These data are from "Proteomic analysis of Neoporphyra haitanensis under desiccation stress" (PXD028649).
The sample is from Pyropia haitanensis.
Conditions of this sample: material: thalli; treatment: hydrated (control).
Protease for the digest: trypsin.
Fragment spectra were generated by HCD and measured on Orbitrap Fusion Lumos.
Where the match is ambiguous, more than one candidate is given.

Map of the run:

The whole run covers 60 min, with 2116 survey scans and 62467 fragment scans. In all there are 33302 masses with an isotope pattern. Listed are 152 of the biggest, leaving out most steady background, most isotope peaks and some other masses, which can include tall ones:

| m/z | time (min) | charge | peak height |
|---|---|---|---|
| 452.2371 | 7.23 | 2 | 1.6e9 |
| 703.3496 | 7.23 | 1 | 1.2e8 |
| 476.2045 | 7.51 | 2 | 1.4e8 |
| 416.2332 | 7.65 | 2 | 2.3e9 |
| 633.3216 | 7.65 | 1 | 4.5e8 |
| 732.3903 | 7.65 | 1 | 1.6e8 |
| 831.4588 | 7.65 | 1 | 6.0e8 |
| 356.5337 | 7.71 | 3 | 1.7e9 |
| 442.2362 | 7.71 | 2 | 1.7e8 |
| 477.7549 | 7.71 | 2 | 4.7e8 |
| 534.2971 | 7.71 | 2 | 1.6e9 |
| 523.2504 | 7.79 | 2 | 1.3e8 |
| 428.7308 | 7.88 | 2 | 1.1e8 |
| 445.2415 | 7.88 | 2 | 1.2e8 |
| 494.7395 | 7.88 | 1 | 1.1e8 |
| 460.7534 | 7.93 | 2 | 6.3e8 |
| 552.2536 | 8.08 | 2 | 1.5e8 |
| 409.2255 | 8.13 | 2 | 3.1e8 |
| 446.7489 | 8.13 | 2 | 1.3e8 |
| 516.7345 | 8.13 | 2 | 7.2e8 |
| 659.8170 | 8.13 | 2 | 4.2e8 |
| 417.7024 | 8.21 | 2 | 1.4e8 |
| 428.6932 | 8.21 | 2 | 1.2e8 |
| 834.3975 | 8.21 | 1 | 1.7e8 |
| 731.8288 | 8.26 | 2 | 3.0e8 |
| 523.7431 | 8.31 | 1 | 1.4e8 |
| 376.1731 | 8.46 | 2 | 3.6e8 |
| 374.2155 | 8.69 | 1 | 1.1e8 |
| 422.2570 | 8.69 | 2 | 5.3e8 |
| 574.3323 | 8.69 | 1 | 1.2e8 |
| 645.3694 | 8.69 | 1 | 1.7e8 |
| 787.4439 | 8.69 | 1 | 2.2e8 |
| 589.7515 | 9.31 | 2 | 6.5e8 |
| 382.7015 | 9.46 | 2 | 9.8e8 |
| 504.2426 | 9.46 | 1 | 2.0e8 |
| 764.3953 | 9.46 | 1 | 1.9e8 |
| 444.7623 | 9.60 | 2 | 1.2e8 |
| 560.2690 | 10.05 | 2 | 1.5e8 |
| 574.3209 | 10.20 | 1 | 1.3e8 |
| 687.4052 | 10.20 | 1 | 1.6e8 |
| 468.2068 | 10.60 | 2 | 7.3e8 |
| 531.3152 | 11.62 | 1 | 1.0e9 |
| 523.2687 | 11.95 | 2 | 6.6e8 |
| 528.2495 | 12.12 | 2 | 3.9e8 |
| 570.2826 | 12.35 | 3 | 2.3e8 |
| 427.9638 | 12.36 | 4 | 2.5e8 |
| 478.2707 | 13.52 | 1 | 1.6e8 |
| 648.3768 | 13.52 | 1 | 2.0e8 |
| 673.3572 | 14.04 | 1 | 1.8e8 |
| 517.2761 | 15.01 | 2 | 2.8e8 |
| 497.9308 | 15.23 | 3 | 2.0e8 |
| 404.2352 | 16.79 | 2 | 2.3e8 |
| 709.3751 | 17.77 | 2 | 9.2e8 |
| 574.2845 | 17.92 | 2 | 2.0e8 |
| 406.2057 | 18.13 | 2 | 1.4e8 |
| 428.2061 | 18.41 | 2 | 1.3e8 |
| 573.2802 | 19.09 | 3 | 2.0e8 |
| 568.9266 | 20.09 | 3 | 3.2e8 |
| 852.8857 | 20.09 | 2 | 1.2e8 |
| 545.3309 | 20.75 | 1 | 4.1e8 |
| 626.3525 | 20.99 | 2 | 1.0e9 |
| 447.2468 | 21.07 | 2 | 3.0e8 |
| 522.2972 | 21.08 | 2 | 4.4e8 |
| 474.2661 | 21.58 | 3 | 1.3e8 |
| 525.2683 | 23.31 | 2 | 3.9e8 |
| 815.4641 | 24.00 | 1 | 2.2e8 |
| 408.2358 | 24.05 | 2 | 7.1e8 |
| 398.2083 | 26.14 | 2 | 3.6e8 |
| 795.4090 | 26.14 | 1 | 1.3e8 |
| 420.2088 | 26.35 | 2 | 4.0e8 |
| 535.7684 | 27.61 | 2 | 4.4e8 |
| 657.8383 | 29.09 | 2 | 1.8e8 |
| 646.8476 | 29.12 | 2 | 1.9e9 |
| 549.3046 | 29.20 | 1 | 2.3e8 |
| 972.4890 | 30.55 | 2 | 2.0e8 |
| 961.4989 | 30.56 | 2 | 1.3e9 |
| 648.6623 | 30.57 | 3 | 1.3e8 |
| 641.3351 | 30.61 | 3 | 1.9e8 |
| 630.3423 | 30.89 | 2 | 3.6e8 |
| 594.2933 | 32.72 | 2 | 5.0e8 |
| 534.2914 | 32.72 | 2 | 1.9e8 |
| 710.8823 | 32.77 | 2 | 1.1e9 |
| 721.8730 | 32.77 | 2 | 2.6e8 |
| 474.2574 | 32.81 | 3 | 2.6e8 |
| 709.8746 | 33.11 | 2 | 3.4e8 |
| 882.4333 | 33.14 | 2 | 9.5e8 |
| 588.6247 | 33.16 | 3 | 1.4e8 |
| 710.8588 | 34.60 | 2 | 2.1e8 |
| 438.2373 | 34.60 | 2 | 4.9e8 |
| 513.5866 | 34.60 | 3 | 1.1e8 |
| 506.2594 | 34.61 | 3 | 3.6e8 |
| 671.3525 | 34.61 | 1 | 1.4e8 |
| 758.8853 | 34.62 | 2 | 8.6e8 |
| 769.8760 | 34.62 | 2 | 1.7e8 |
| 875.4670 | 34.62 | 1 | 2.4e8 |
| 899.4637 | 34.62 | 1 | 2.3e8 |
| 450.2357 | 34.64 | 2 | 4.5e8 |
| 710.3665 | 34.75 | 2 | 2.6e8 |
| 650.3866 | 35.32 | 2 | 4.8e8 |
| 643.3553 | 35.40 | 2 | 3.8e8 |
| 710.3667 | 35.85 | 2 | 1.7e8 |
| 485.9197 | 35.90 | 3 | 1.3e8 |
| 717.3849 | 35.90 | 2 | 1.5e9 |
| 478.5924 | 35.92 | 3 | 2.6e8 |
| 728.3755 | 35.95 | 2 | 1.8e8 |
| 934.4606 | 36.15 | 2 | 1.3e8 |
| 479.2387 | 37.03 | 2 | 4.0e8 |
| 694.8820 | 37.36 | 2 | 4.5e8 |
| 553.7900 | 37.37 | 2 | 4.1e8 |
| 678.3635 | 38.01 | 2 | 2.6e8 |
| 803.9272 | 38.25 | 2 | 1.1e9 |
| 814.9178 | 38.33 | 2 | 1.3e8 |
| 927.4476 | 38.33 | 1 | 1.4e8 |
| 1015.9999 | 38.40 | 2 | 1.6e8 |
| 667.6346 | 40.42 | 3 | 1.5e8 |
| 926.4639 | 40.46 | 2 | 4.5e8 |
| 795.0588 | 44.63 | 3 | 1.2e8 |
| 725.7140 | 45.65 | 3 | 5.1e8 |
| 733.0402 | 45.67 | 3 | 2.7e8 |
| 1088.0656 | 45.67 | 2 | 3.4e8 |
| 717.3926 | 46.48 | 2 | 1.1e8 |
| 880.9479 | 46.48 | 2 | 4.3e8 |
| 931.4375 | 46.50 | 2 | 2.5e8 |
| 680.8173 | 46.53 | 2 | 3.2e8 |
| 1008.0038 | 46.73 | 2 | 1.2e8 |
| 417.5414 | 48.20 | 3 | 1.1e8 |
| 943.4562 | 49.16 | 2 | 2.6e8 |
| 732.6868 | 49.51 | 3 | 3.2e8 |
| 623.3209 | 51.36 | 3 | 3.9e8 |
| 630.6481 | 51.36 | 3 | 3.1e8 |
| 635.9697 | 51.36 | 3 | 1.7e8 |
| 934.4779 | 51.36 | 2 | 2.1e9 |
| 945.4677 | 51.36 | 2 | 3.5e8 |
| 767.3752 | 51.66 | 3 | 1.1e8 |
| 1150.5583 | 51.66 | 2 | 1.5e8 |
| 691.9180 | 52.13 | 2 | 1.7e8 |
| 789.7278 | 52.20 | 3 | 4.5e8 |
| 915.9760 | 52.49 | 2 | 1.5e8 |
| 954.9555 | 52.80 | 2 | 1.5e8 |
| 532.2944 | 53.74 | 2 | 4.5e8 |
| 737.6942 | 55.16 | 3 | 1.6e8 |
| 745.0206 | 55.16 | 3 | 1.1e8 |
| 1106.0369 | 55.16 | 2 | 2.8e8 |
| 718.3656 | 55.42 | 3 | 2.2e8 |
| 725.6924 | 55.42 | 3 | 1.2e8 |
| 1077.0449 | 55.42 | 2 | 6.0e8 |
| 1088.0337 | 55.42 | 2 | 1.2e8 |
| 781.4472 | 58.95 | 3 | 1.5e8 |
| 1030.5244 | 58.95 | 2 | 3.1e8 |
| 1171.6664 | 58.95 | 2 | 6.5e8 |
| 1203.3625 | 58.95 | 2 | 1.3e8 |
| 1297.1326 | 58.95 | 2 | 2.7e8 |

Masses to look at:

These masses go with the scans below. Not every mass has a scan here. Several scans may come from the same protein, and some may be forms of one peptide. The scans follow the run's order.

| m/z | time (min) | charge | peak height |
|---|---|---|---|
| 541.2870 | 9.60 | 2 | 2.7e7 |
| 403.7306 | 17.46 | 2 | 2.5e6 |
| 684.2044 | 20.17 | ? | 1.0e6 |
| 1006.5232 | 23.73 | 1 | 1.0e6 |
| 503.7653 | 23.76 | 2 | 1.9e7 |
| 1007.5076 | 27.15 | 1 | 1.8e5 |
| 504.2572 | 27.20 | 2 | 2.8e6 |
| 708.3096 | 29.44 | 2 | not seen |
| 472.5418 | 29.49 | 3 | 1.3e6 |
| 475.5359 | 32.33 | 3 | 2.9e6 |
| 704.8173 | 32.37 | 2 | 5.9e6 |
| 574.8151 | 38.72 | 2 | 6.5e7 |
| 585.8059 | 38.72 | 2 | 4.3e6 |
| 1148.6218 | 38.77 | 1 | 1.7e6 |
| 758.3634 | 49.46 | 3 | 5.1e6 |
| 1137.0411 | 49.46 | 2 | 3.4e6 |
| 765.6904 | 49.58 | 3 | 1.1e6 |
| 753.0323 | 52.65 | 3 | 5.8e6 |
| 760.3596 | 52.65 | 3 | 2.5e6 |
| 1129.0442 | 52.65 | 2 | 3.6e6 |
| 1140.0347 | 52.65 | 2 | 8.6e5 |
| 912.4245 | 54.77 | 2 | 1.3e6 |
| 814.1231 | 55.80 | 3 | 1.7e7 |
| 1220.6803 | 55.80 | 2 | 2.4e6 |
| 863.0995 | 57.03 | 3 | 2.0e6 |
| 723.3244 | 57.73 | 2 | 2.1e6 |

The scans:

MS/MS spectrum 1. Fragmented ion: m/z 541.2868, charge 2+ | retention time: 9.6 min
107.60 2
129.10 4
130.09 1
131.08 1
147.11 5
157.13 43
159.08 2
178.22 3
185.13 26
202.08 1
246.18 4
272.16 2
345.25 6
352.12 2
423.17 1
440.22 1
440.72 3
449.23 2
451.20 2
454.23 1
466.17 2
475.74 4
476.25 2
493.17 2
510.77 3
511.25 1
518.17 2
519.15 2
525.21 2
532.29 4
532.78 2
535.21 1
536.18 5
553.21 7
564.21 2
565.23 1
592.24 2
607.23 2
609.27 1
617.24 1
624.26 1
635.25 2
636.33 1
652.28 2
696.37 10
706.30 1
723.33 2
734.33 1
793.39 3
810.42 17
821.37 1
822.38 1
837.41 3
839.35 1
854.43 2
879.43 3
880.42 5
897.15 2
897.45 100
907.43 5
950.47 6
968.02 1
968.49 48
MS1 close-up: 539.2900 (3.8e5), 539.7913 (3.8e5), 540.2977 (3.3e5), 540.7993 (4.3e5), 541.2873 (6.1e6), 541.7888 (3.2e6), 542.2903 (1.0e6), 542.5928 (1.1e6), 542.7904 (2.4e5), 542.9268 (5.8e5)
Sequence: unidentified

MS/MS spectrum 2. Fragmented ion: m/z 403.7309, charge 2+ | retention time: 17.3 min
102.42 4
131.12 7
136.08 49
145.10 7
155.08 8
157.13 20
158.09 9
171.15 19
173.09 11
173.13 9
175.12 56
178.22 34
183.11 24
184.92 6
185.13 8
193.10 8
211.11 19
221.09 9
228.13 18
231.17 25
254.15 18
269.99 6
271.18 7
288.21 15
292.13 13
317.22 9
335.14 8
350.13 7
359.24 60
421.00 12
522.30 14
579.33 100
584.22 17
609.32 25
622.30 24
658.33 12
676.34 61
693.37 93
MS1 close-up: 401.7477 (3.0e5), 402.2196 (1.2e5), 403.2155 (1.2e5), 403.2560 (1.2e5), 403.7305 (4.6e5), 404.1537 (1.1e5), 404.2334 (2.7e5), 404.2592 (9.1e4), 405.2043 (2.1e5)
Sequence: LNGYALR
Confidence in the match: secure, 99%
Competing matches: none close
Protein: Uncharacterized protein (I4F81_009581, A0ACC3CAQ7, Pyropia yezoensis)
Interpreted peaks: Imm-Y 136.08; y1-NH3 158.09; y1 175.12; b2-NH3 211.11; int. GY 221.09; b2 228.13; y2-NH3 271.18; y2 288.21; y3 359.24; y4 522.30; y5 579.33; y6-NH3 676.34; y6 693.37

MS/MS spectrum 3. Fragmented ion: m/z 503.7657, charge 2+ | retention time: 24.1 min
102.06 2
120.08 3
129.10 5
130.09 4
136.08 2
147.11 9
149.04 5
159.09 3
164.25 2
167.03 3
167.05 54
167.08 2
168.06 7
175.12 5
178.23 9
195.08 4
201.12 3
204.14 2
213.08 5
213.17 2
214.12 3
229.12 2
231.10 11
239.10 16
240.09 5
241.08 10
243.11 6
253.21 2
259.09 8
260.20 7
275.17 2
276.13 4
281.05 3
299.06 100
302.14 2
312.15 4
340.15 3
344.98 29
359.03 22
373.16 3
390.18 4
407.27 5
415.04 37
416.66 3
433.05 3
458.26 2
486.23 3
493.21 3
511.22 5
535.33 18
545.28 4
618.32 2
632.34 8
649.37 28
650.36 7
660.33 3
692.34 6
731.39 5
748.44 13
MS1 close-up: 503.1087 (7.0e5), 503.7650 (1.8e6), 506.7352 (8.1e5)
Sequence: EEVNGAFLK
Confidence in the match: secure, 99%
Competing matches: none close
Protein: Uncharacterized protein (I4F81_009581, A0ACC3CAQ7, Pyropia yezoensis)
Interpreted peaks: a1 102.06; Imm-F 120.08; y1-H2O 129.10; y1-NH3 130.09; y1 147.11; a2 231.10; b2-H2O 241.08; int. NGA 243.11; b2 259.09; y2 260.20; b3-H2O 340.15; int. NGAF 390.18; y3 407.27; b5-H2O 511.22; y5 535.33; y6-NH3 632.34; y6 649.37; y7 748.44

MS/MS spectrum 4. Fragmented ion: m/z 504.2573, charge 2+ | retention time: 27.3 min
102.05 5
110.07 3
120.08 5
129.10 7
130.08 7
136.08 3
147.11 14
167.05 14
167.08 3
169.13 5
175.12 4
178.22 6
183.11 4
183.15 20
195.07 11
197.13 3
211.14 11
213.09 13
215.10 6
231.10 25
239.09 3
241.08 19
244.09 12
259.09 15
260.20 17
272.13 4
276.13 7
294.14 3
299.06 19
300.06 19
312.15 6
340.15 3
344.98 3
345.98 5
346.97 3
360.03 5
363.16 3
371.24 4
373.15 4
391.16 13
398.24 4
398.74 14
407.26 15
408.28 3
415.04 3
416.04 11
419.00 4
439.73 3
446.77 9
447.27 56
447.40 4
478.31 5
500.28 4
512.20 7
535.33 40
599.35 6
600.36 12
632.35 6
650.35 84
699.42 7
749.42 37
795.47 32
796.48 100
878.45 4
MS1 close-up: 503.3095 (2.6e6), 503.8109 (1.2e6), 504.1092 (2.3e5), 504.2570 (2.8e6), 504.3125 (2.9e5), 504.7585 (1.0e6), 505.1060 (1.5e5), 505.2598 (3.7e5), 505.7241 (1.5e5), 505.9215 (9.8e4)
Compared with scan 3, this peptide measures about 0.98 Da heavier. Shared peaks include that scan's b2, y1, y2, y3 and y5. Shifted by that mass: that scan's y6 to 650.35, y7 to 749.42.
Sequence: EEVN[+0.9840]GAFLK
Confidence in the match: secure, 99%
Competing matches: none close
Protein: Uncharacterized protein (I4F81_009581, A0ACC3CAQ7, Pyropia yezoensis)
Interpreted peaks: a1 102.05; Imm-F 120.08; y1-H2O 129.10; y1-NH3 130.08; y1 147.11; a2 231.10; b2-H2O 241.08; int. N[+0.9840]GA 244.09; b2 259.09; y2 260.20; int. VN[+0.9840]G 272.13; int. GAF 276.13; b3-H2O 340.15; int. N[+0.9840]GAF 391.16; y3 407.26; y8++ 439.73; y4 478.31; b5-H2O 512.20; y5 535.33; y6 650.35; y7 749.42; y8 878.45

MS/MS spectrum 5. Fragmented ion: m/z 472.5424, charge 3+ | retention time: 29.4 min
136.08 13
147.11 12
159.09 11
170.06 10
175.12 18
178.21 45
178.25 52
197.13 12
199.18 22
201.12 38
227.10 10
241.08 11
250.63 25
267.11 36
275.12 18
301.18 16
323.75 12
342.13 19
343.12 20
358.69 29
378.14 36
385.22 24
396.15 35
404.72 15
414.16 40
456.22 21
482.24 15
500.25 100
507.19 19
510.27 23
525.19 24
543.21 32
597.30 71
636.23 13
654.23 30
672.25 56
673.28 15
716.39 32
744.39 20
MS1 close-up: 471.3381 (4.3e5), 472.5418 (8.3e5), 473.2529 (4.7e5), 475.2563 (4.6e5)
Sequence: DLRDPFEEHEE
Confidence in the match: secure, 99%
Competing matches: none close
Protein: Protein PsbN (psbN, Q1XDG2, Pyropia yezoensis)
Interpreted peaks: a2 201.12; b4++ 250.63; int. EH 267.11; b3 385.22; y3-H2O 396.15; y3 414.16; b4-H2O 482.24; b4 500.25; y8-H2O++ 507.19; y4-H2O 525.19; y4 543.21; b5 597.30; y5-H2O 654.23; y5 672.25

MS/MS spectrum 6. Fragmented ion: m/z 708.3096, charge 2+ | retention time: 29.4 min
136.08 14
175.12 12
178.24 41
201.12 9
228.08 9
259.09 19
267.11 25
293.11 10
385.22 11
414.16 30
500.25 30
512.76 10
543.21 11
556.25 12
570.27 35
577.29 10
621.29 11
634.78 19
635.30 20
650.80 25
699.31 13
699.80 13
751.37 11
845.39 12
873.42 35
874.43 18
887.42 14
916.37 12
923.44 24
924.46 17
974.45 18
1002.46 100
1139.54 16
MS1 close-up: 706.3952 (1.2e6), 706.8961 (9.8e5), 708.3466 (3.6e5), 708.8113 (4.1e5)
Same neutral mass as scan 5, in a different charge state and at about the same time. Shared peaks include that scan's b3, b4, y3 and y4.
Sequence: DLRDPFEEHEE
Confidence in the match: secure, 99%
Competing matches: none close
Protein: Protein PsbN (psbN, Q1XDG2, Pyropia yezoensis)
Interpreted peaks: a2 201.12; y2-H2O 259.09; int. EH 267.11; b3 385.22; y3 414.16; b4 500.25; y4 543.21; b9++ 570.27; b10++ 634.78; y10++ 650.80; precursor-H2O++ 699.31; precursor-NH3++ 699.80; b7 873.42; y7 916.37; b8 1002.46

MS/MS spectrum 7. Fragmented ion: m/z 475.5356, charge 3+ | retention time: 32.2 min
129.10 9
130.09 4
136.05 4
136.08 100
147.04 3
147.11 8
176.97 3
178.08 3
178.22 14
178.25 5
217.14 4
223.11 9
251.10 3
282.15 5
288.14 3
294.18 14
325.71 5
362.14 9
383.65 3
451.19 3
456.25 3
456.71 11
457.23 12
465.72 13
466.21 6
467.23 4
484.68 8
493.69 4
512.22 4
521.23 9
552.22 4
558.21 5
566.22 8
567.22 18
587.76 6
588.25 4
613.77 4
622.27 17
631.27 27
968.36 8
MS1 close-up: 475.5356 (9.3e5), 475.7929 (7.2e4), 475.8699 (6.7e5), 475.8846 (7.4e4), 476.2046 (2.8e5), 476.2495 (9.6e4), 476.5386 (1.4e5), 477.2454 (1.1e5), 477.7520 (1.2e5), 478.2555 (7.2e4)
Sequence: YSDEPLVSSDFK and a calcium ion in place of two protons (+37.947 Da), position not fixed by the fragments
Confidence in the match: uncertain, 40%
Competing matches: none close
Protein: Uncharacterized protein (I4F81_009581, A0ACC3CAQ7, Pyropia yezoensis), if the peptide is right
Interpreted peaks: y1-H2O 129.10; y1-NH3 130.09; Imm-Y 136.08; y1 147.11; a2 223.11; b2 251.10; y2 294.18; y8-H2O++ 456.71; y8++ 465.72; y9-H2O++ 521.23; y10++ 587.76; y11-H2O++ 622.27; y11++ 631.27

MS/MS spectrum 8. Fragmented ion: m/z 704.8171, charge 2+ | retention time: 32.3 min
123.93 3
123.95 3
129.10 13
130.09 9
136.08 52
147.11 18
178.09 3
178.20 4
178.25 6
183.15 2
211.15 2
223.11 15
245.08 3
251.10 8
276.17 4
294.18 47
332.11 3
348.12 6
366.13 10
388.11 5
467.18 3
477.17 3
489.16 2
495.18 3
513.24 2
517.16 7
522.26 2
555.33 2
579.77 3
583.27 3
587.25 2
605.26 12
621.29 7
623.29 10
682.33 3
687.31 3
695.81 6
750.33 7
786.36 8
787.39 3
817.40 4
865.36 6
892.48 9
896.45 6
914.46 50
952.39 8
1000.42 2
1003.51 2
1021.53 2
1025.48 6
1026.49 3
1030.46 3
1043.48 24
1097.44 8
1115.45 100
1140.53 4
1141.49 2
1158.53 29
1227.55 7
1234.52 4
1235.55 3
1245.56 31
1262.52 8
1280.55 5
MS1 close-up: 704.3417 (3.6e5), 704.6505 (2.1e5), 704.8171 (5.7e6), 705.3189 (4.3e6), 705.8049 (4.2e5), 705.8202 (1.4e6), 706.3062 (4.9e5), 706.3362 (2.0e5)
Sequence: no reliable match

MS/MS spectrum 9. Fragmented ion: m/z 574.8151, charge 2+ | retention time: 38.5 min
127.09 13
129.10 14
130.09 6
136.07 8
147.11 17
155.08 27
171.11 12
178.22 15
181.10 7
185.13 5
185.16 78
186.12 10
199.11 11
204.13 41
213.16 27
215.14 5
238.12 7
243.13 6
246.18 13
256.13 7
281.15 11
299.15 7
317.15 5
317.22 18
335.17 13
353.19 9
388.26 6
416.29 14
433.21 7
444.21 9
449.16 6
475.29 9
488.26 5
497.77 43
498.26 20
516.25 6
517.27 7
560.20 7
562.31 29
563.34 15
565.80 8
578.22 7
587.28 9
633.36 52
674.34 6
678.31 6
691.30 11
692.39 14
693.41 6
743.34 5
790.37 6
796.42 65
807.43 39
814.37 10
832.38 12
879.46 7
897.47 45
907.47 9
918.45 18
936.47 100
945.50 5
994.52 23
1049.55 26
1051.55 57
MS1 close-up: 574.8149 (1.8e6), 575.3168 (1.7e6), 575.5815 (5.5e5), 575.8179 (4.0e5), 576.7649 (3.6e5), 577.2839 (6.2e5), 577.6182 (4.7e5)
Sequence: VLEDEFGIVK
Confidence in the match: secure, 99%
Competing matches: none close
Protein: Uncharacterized protein (I4F81_009581, A0ACC3CAQ7, Pyropia yezoensis)
Interpreted peaks: y1-H2O 129.10; y1-NH3 130.09; y1 147.11; a2 185.16; b2 213.16; y2 246.18; y4 416.29; int. DEFG 449.16; y5 563.34; precursor-H2O++ 565.80; y6 692.39; b7 790.37; y7 807.43; y8-H2O 918.45; y8 936.47; y9 1049.55

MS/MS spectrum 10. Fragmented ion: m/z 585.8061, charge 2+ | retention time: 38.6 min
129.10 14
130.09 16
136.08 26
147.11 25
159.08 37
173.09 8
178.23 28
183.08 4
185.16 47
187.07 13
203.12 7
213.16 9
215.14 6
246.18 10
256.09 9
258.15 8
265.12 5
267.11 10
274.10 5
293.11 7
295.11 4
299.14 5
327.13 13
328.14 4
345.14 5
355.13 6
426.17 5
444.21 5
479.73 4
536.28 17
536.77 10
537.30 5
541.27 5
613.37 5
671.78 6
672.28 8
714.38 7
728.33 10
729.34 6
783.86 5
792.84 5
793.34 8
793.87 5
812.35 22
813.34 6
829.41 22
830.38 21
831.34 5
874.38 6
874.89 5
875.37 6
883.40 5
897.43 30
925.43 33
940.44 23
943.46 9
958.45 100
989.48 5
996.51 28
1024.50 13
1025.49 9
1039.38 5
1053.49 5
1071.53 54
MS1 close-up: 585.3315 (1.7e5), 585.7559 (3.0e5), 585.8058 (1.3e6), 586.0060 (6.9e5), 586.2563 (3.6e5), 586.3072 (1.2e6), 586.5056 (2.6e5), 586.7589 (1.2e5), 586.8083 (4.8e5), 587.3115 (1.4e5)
Compared with scan 9, the neutral mass is about 21.98 Da heavier. Recurring here: scan 9's b2, y1 and y2. Shifted by that mass: scan 9's b7 to 812.35, y6 to 714.38, y7 to 829.41, y8 to 958.45, y9 to 1071.53.
Sequence: VLEDEFGIVK with a sodium ion in place of a proton (+21.982 Da) (unlocalised)
Confidence in the match: probable, 90%
Competing matches: none close
Protein: Uncharacterized protein (I4F81_009581, A0ACC3CAQ7, Pyropia yezoensis)
Interpreted peaks: y1-H2O 129.10; y1-NH3 130.09; y1 147.11; a2 185.16; b2 213.16; y2 246.18; y8++ 479.73; y9++ 536.28; y6 714.38; b7 812.35; y7 829.41; a8 897.43; b8 925.43; y8-H2O 940.44; y8 958.45; a9 996.51; b9 1024.50; y9 1071.53

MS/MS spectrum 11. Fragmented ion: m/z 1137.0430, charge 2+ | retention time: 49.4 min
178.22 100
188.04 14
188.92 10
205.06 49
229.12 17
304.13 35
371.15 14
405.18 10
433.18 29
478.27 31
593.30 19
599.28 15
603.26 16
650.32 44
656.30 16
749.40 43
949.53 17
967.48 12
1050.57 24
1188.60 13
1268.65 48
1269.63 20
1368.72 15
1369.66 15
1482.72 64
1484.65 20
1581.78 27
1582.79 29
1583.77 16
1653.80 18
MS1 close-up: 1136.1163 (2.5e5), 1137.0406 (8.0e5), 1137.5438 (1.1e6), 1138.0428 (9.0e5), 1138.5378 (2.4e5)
Sequence: GM[+15.9949]VESTAVDVSMTTVVGDTMVK
Confidence in the match: secure, 99%
Competing matches: none close
Protein: Uncharacterized protein (I4F81_009581, A0ACC3CAQ7, Pyropia yezoensis)
Interpreted peaks: b2 205.06; int. VE 229.12; b3 304.13; a4 405.18; b4 433.18; y4 478.27; y5 593.30; y6 650.32; y7 749.40; y10 1050.57; y12 1268.65; y14 1482.72; y15 1581.78; y15 13C 1582.79

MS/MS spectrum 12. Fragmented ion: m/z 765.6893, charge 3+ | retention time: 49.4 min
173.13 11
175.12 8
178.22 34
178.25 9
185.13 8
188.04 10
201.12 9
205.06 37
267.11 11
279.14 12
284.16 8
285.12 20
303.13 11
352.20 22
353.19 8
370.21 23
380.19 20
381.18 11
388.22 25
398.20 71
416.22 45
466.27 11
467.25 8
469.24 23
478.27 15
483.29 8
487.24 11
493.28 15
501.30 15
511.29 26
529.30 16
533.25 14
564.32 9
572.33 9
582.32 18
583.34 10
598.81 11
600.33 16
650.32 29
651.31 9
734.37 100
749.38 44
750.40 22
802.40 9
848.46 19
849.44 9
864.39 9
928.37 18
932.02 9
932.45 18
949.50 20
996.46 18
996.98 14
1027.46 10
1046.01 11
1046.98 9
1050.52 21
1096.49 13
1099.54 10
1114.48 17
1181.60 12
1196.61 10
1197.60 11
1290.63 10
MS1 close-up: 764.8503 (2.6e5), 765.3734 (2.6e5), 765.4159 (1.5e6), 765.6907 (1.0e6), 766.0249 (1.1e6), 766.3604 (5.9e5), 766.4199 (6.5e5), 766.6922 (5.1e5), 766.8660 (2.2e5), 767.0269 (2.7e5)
Sequence: GM[+15.9949]VESTAVDVSMTTVVGDTMVK and a sodium ion in place of a proton (+21.982 Da), position not fixed by the fragments
Confidence in the match: uncertain, 40%
Competing matches: none close
Protein: Uncharacterized protein (I4F81_009581, A0ACC3CAQ7, Pyropia yezoensis), if the peptide is right
Interpreted peaks: b2 205.06; y8-NH3++ 416.22; y4 478.27; y6 650.32; y7 749.38; y15++ 802.40; y8 848.46; b9 928.37; y9 949.50; y19++ 996.46; b10 1027.46; y20++ 1046.01; b11-H2O 1096.49; b11 1114.48; y11 1181.60

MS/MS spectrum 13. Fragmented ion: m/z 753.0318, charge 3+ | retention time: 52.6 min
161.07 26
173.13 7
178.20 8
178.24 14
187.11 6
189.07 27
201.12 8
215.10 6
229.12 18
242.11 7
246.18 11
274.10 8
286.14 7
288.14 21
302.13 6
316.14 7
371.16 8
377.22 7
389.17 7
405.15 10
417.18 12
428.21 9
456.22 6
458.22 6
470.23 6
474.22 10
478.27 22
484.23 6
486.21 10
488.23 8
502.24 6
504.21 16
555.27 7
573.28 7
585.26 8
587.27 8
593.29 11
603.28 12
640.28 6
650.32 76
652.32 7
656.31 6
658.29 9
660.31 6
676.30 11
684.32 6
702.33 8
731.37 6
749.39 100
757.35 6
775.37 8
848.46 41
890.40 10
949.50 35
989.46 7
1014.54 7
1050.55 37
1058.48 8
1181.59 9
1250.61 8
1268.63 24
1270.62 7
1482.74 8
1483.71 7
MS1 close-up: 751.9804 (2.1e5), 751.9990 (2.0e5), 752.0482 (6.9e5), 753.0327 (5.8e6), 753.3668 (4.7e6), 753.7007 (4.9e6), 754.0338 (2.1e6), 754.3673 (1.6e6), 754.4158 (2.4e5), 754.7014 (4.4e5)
Compared with scan 11, the neutral mass is about 16.00 Da lighter. Shared peaks include that scan's y4, y6, y7, y10, y12 and y14. Moved by the same mass: that scan's b2 to 189.07, b3 to 288.14, b4 to 417.18.
Sequence: GMVESTAVDVSMTTVVGDTMVK
Confidence in the match: secure, 99%
Competing matches: none close
Protein: Uncharacterized protein (I4F81_009581, A0ACC3CAQ7, Pyropia yezoensis)
Interpreted peaks: a2 161.07; int. TV-CO 173.13; int. VS 187.11; b2 189.07; int. TV 201.12; int. VE 229.12; y2 246.18; int. GDT 274.10; b3 288.14; y3 377.22; int. GDTM 405.15; b4 417.18; y4 478.27; b5 504.21; y6 650.32; b7-H2O 658.29; b7 676.30; y7-H2O 731.37; y7 749.39; b8-H2O 757.35; b8 775.37; y8 848.46; b9 890.40; y9 949.50; b10 989.46; y10 1050.55; b11-H2O 1058.48; y11 1181.59; y12-H2O 1250.61; y12 1268.63; y14 1482.74

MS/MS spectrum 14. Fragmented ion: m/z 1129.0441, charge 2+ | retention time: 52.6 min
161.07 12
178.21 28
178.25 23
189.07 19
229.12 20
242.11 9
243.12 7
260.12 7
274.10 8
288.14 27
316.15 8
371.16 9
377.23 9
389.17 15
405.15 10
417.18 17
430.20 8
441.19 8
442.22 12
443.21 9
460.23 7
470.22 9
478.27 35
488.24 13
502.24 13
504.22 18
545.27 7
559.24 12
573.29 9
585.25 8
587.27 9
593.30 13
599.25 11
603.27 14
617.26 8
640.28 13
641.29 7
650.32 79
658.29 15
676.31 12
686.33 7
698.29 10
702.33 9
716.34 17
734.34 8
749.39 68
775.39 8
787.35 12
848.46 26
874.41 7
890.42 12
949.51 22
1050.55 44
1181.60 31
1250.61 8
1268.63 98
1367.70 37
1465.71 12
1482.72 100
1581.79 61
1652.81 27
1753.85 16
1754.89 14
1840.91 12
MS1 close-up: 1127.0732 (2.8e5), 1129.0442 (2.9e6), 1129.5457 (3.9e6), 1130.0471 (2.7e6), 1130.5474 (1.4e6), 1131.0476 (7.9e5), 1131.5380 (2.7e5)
The same neutral mass as scan 13, at another charge and at about the same time. Recurring here: that scan's y6, y7, y8, y9, y10, y11, y12 and y14.
Sequence: GMVESTAVDVSMTTVVGDTMVK
Confidence in the match: secure, 99%
Competing matches: none close
Protein: Uncharacterized protein (I4F81_009581, A0ACC3CAQ7, Pyropia yezoensis)
Interpreted peaks: a2 161.07; b2 189.07; int. VE 229.12; int. GDT 274.10; b3 288.14; int. VES 316.15; int. GDTM 405.15; b4 417.18; y4 478.27; b5 504.22; y5 593.30; y6 650.32; b7-H2O 658.29; b7 676.31; y7 749.39; y8 848.46; y9 949.51; y10 1050.55; y11 1181.60; y12-H2O 1250.61; y12 1268.63; y13 1367.70; y14-NH3 1465.71; y14 1482.72; y15 1581.79; y16 1652.81; y17 1753.85; y18 1840.91

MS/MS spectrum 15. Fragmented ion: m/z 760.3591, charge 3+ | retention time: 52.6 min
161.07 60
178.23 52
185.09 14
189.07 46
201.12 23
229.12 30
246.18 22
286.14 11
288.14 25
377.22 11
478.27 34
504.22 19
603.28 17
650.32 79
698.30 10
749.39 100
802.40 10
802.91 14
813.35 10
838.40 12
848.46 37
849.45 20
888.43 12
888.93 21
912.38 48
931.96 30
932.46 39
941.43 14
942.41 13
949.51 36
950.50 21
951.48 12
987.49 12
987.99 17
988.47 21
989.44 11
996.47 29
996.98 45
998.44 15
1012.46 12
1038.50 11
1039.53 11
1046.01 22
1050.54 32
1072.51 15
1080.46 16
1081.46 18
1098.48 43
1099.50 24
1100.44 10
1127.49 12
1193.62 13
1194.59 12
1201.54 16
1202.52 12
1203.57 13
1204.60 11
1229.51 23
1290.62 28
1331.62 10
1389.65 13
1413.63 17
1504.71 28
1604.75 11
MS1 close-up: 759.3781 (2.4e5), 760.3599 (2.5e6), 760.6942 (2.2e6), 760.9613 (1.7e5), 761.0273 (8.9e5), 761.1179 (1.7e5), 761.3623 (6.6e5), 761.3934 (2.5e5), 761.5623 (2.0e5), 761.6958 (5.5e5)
Compared with scan 14, the neutral mass is about 21.98 Da heavier. The peaks in common include scan 14's b3, b5, y4, y6, y7, y8, y9 and y10. Moved by the same mass: that scan's y14 to 1504.71.
Sequence: GMVESTAVDVSMTTVVGDTMVK plus a sodium ion in place of a proton (+21.982 Da), site not determined
Confidence in the match: probable, 90%
Competing matches: none close
Protein: Uncharacterized protein (I4F81_009581, A0ACC3CAQ7, Pyropia yezoensis)
Interpreted peaks: a2 161.07; b2 189.07; int. TV 201.12; int. VE 229.12; y2 246.18; b3 288.14; y3 377.22; y4 478.27; b5 504.22; y6 650.32; y7 749.39; y15++ 802.40; y8 848.46; y17++ 888.43; y17++ 13C 888.93; b9 912.38; y18++ 931.96; y18++ 13C 932.46; y9 949.51; y19-H2O++ 987.49; y19-H2O++ 13C 987.99; y19++ 996.47; y19++ 13C 996.98; y20++ 1046.01; y10 1050.54; b11-H2O 1080.46; b11-H2O 13C 1081.46; b11 1098.48; b12 1229.51; b14-H2O 1413.63; y14 1504.71

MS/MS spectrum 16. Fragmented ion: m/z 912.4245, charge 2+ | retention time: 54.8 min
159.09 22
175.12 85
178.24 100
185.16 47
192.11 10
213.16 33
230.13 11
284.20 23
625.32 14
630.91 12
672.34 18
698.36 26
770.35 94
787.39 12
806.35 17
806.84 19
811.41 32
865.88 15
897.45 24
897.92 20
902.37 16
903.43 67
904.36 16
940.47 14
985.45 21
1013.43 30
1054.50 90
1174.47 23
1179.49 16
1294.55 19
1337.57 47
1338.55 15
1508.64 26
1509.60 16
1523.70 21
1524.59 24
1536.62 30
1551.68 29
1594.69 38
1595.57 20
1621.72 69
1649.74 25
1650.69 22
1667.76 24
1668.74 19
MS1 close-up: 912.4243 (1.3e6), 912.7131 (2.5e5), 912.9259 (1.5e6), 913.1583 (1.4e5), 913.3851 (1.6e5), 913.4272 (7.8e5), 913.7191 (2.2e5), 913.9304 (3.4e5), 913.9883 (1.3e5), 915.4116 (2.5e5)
Sequence: VLAWYDNEWSYSLR, carrying a sodium ion in place of a proton (+21.982 Da) at an undetermined site
Confidence in the match: probable, 90%
Competing matches: none close
Protein: Uncharacterized protein (I4F81_009581, A0ACC3CAQ7, Pyropia yezoensis)
Interpreted peaks: Imm-W 159.09; y1 175.12; a2 185.16; b2 213.16; b3 284.20; y5 625.32; b6 770.35; y12++ 806.35; y6 811.41; precursor-H2O++ 903.43; y7 940.47; a8 985.45; b8 1013.43; y8 1054.50; y9-NH3 1174.47; a12 1508.64; b12 1536.62; b13 1649.74

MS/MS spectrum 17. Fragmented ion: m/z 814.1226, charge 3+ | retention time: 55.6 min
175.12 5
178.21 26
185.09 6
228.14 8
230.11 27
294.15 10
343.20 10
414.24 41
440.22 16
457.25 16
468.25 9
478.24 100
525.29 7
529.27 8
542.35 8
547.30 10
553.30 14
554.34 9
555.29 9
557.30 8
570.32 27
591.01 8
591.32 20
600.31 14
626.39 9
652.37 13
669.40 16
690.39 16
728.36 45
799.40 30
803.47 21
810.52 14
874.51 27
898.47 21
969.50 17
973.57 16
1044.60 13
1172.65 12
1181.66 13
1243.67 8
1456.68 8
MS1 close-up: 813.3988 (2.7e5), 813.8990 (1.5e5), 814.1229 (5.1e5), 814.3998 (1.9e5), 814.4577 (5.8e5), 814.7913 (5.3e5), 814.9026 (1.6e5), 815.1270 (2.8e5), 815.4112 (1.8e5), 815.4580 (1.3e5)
Sequence: SAALNIVPTTTGAAQAVALVIPSM[+15.9949]K
Confidence in the match: secure, 99%
Competing matches: none close
Protein: Uncharacterized protein (I4F81_009581, A0ACC3CAQ7, Pyropia yezoensis)
Interpreted peaks: int. PS 185.09; int. LN 228.14; b3 230.11; y2 294.15; b4 343.20; y4-CH4SO 414.24; b5-NH3 440.22; b5 457.25; y4 478.24; b6-NH3 553.30; b6 570.32; y5 591.32; b7-NH3 652.37; b7 669.40; y6 690.39; y7 803.47; y8 874.51; y9 973.57; y10 1044.60; y11 1172.65

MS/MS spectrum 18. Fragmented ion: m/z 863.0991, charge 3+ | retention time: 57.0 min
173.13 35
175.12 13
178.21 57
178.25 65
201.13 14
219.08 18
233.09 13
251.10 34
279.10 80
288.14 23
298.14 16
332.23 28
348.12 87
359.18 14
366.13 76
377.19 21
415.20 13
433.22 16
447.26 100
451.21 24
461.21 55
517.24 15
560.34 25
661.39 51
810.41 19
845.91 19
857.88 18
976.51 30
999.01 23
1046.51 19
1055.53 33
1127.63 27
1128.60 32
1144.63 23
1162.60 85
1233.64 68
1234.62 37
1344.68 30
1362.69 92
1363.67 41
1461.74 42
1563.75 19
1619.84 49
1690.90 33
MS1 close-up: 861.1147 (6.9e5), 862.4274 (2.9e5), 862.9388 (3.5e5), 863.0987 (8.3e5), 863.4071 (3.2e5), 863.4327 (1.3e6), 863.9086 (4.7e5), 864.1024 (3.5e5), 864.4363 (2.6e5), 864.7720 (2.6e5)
Sequence: YDSILGTFAGTVEAGEDSITIN[+0.9840]GKK
Confidence in the match: secure, 98%
Competing matches: none close
Protein: Uncharacterized protein (I4F81_009581, A0ACC3CAQ7, Pyropia yezoensis)
Interpreted peaks: int. SI-CO 173.13; int. SI 201.13; a2 251.10; b2 279.10; y3 332.23; b3-H2O 348.12; b3 366.13; y4 447.26; b4-H2O 461.21; y5 560.34; y6 661.39; y16++ 810.41; y21-NH3++ 1046.51; y11 1162.60; y12 1233.64; y13-H2O 1344.68; y13 1362.69; y14 1461.74; y16 1619.84

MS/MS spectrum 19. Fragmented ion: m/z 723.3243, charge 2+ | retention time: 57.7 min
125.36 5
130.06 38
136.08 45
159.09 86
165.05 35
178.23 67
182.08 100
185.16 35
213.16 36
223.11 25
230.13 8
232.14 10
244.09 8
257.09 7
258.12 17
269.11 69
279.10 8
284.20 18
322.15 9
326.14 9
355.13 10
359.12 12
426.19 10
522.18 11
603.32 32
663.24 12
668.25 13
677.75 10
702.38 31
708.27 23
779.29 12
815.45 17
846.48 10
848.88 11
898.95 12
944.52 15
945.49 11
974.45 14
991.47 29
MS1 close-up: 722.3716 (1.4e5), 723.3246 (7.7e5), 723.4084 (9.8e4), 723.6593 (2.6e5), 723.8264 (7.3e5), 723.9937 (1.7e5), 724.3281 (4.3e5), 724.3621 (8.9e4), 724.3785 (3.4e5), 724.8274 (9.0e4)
Sequence: VLAWYDNEWSY
Confidence in the match: secure, 99%
Competing matches: none close
Protein: Uncharacterized protein (I4F81_009581, A0ACC3CAQ7, Pyropia yezoensis)
Interpreted peaks: Imm-Y 136.08; Imm-W 159.09; y1 182.08; a2 185.16; b2 213.16; int. AW-CO 230.13; int. NE 244.09; int. AW 258.12; y2 269.11; b3 284.20; b8 991.47

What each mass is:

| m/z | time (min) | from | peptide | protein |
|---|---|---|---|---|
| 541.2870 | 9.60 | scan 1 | unknown | - |
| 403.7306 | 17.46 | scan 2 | LNGYALR | Uncharacterized protein (A0ACC3CAQ7) |
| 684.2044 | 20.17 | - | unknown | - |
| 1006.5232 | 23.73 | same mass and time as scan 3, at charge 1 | EEVNGAFLK | Uncharacterized protein (A0ACC3CAQ7) |
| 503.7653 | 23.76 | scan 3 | EEVNGAFLK | Uncharacterized protein (A0ACC3CAQ7) |
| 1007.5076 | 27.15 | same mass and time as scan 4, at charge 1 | EEVN[+0.9840]GAFLK | Uncharacterized protein (A0ACC3CAQ7) |
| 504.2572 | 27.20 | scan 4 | EEVN[+0.9840]GAFLK | Uncharacterized protein (A0ACC3CAQ7) |
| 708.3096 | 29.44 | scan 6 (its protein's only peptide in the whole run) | DLRDPFEEHEE | psbN (rests on one peptide) |
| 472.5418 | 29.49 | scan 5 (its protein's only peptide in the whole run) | DLRDPFEEHEE | psbN (rests on one peptide) |
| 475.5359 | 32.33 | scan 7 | YSDEPLVSSDFK, carrying a calcium ion in place of two protons (+37.947 Da) at an undetermined site (only a guess) | Uncharacterized protein (A0ACC3CAQ7), if the peptide is right |
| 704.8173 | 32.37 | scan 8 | unknown | - |
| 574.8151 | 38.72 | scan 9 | VLEDEFGIVK | Uncharacterized protein (A0ACC3CAQ7) |
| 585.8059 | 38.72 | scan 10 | VLEDEFGIVK plus a sodium ion in place of a proton (+21.982 Da), site not determined | Uncharacterized protein (A0ACC3CAQ7) |
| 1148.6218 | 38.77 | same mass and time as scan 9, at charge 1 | VLEDEFGIVK | Uncharacterized protein (A0ACC3CAQ7) |
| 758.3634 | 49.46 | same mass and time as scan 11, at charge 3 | GM[+15.9949]VESTAVDVSMTTVVGDTMVK | Uncharacterized protein (A0ACC3CAQ7) |
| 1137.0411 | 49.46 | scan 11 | GM[+15.9949]VESTAVDVSMTTVVGDTMVK | Uncharacterized protein (A0ACC3CAQ7) |
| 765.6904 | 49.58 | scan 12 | GM[+15.9949]VESTAVDVSMTTVVGDTMVK with a sodium ion in place of a proton (+21.982 Da) (unlocalised) (only a guess) | Uncharacterized protein (A0ACC3CAQ7), if the peptide is right |
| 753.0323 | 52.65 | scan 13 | GMVESTAVDVSMTTVVGDTMVK | Uncharacterized protein (A0ACC3CAQ7) |
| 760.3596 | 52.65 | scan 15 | GMVESTAVDVSMTTVVGDTMVK plus a sodium ion in place of a proton (+21.982 Da), site not determined | Uncharacterized protein (A0ACC3CAQ7) |
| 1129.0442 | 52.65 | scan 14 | GMVESTAVDVSMTTVVGDTMVK | Uncharacterized protein (A0ACC3CAQ7) |
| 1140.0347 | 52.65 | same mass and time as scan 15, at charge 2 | GMVESTAVDVSMTTVVGDTMVK with a sodium ion in place of a proton (+21.982 Da); the site is not settled | Uncharacterized protein (A0ACC3CAQ7) |
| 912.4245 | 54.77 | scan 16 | VLAWYDNEWSYSLR plus a sodium ion in place of a proton (+21.982 Da), site not determined | Uncharacterized protein (A0ACC3CAQ7) |
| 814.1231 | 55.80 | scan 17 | SAALNIVPTTTGAAQAVALVIPSM[+15.9949]K | Uncharacterized protein (A0ACC3CAQ7) |
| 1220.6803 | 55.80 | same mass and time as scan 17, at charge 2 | SAALNIVPTTTGAAQAVALVIPSM[+15.9949]K | Uncharacterized protein (A0ACC3CAQ7) |
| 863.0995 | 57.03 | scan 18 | YDSILGTFAGTVEAGEDSITIN[+0.9840]GKK | Uncharacterized protein (A0ACC3CAQ7) |
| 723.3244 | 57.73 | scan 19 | VLAWYDNEWSY | Uncharacterized protein (A0ACC3CAQ7) |

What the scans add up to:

- Scans 2, 3, 4, 9, 10, 11, 13, 14, 15, 16, 17, 18 and 19: 8 peptides of Uncharacterized protein (I4F81_009581, A0ACC3CAQ7, Pyropia yezoensis). These scans cover residues 121-145, 238-247, 275-299, 302-308, 330-338 and 362-397 of its 410 residues. Scans 7 and 12 may belong here too.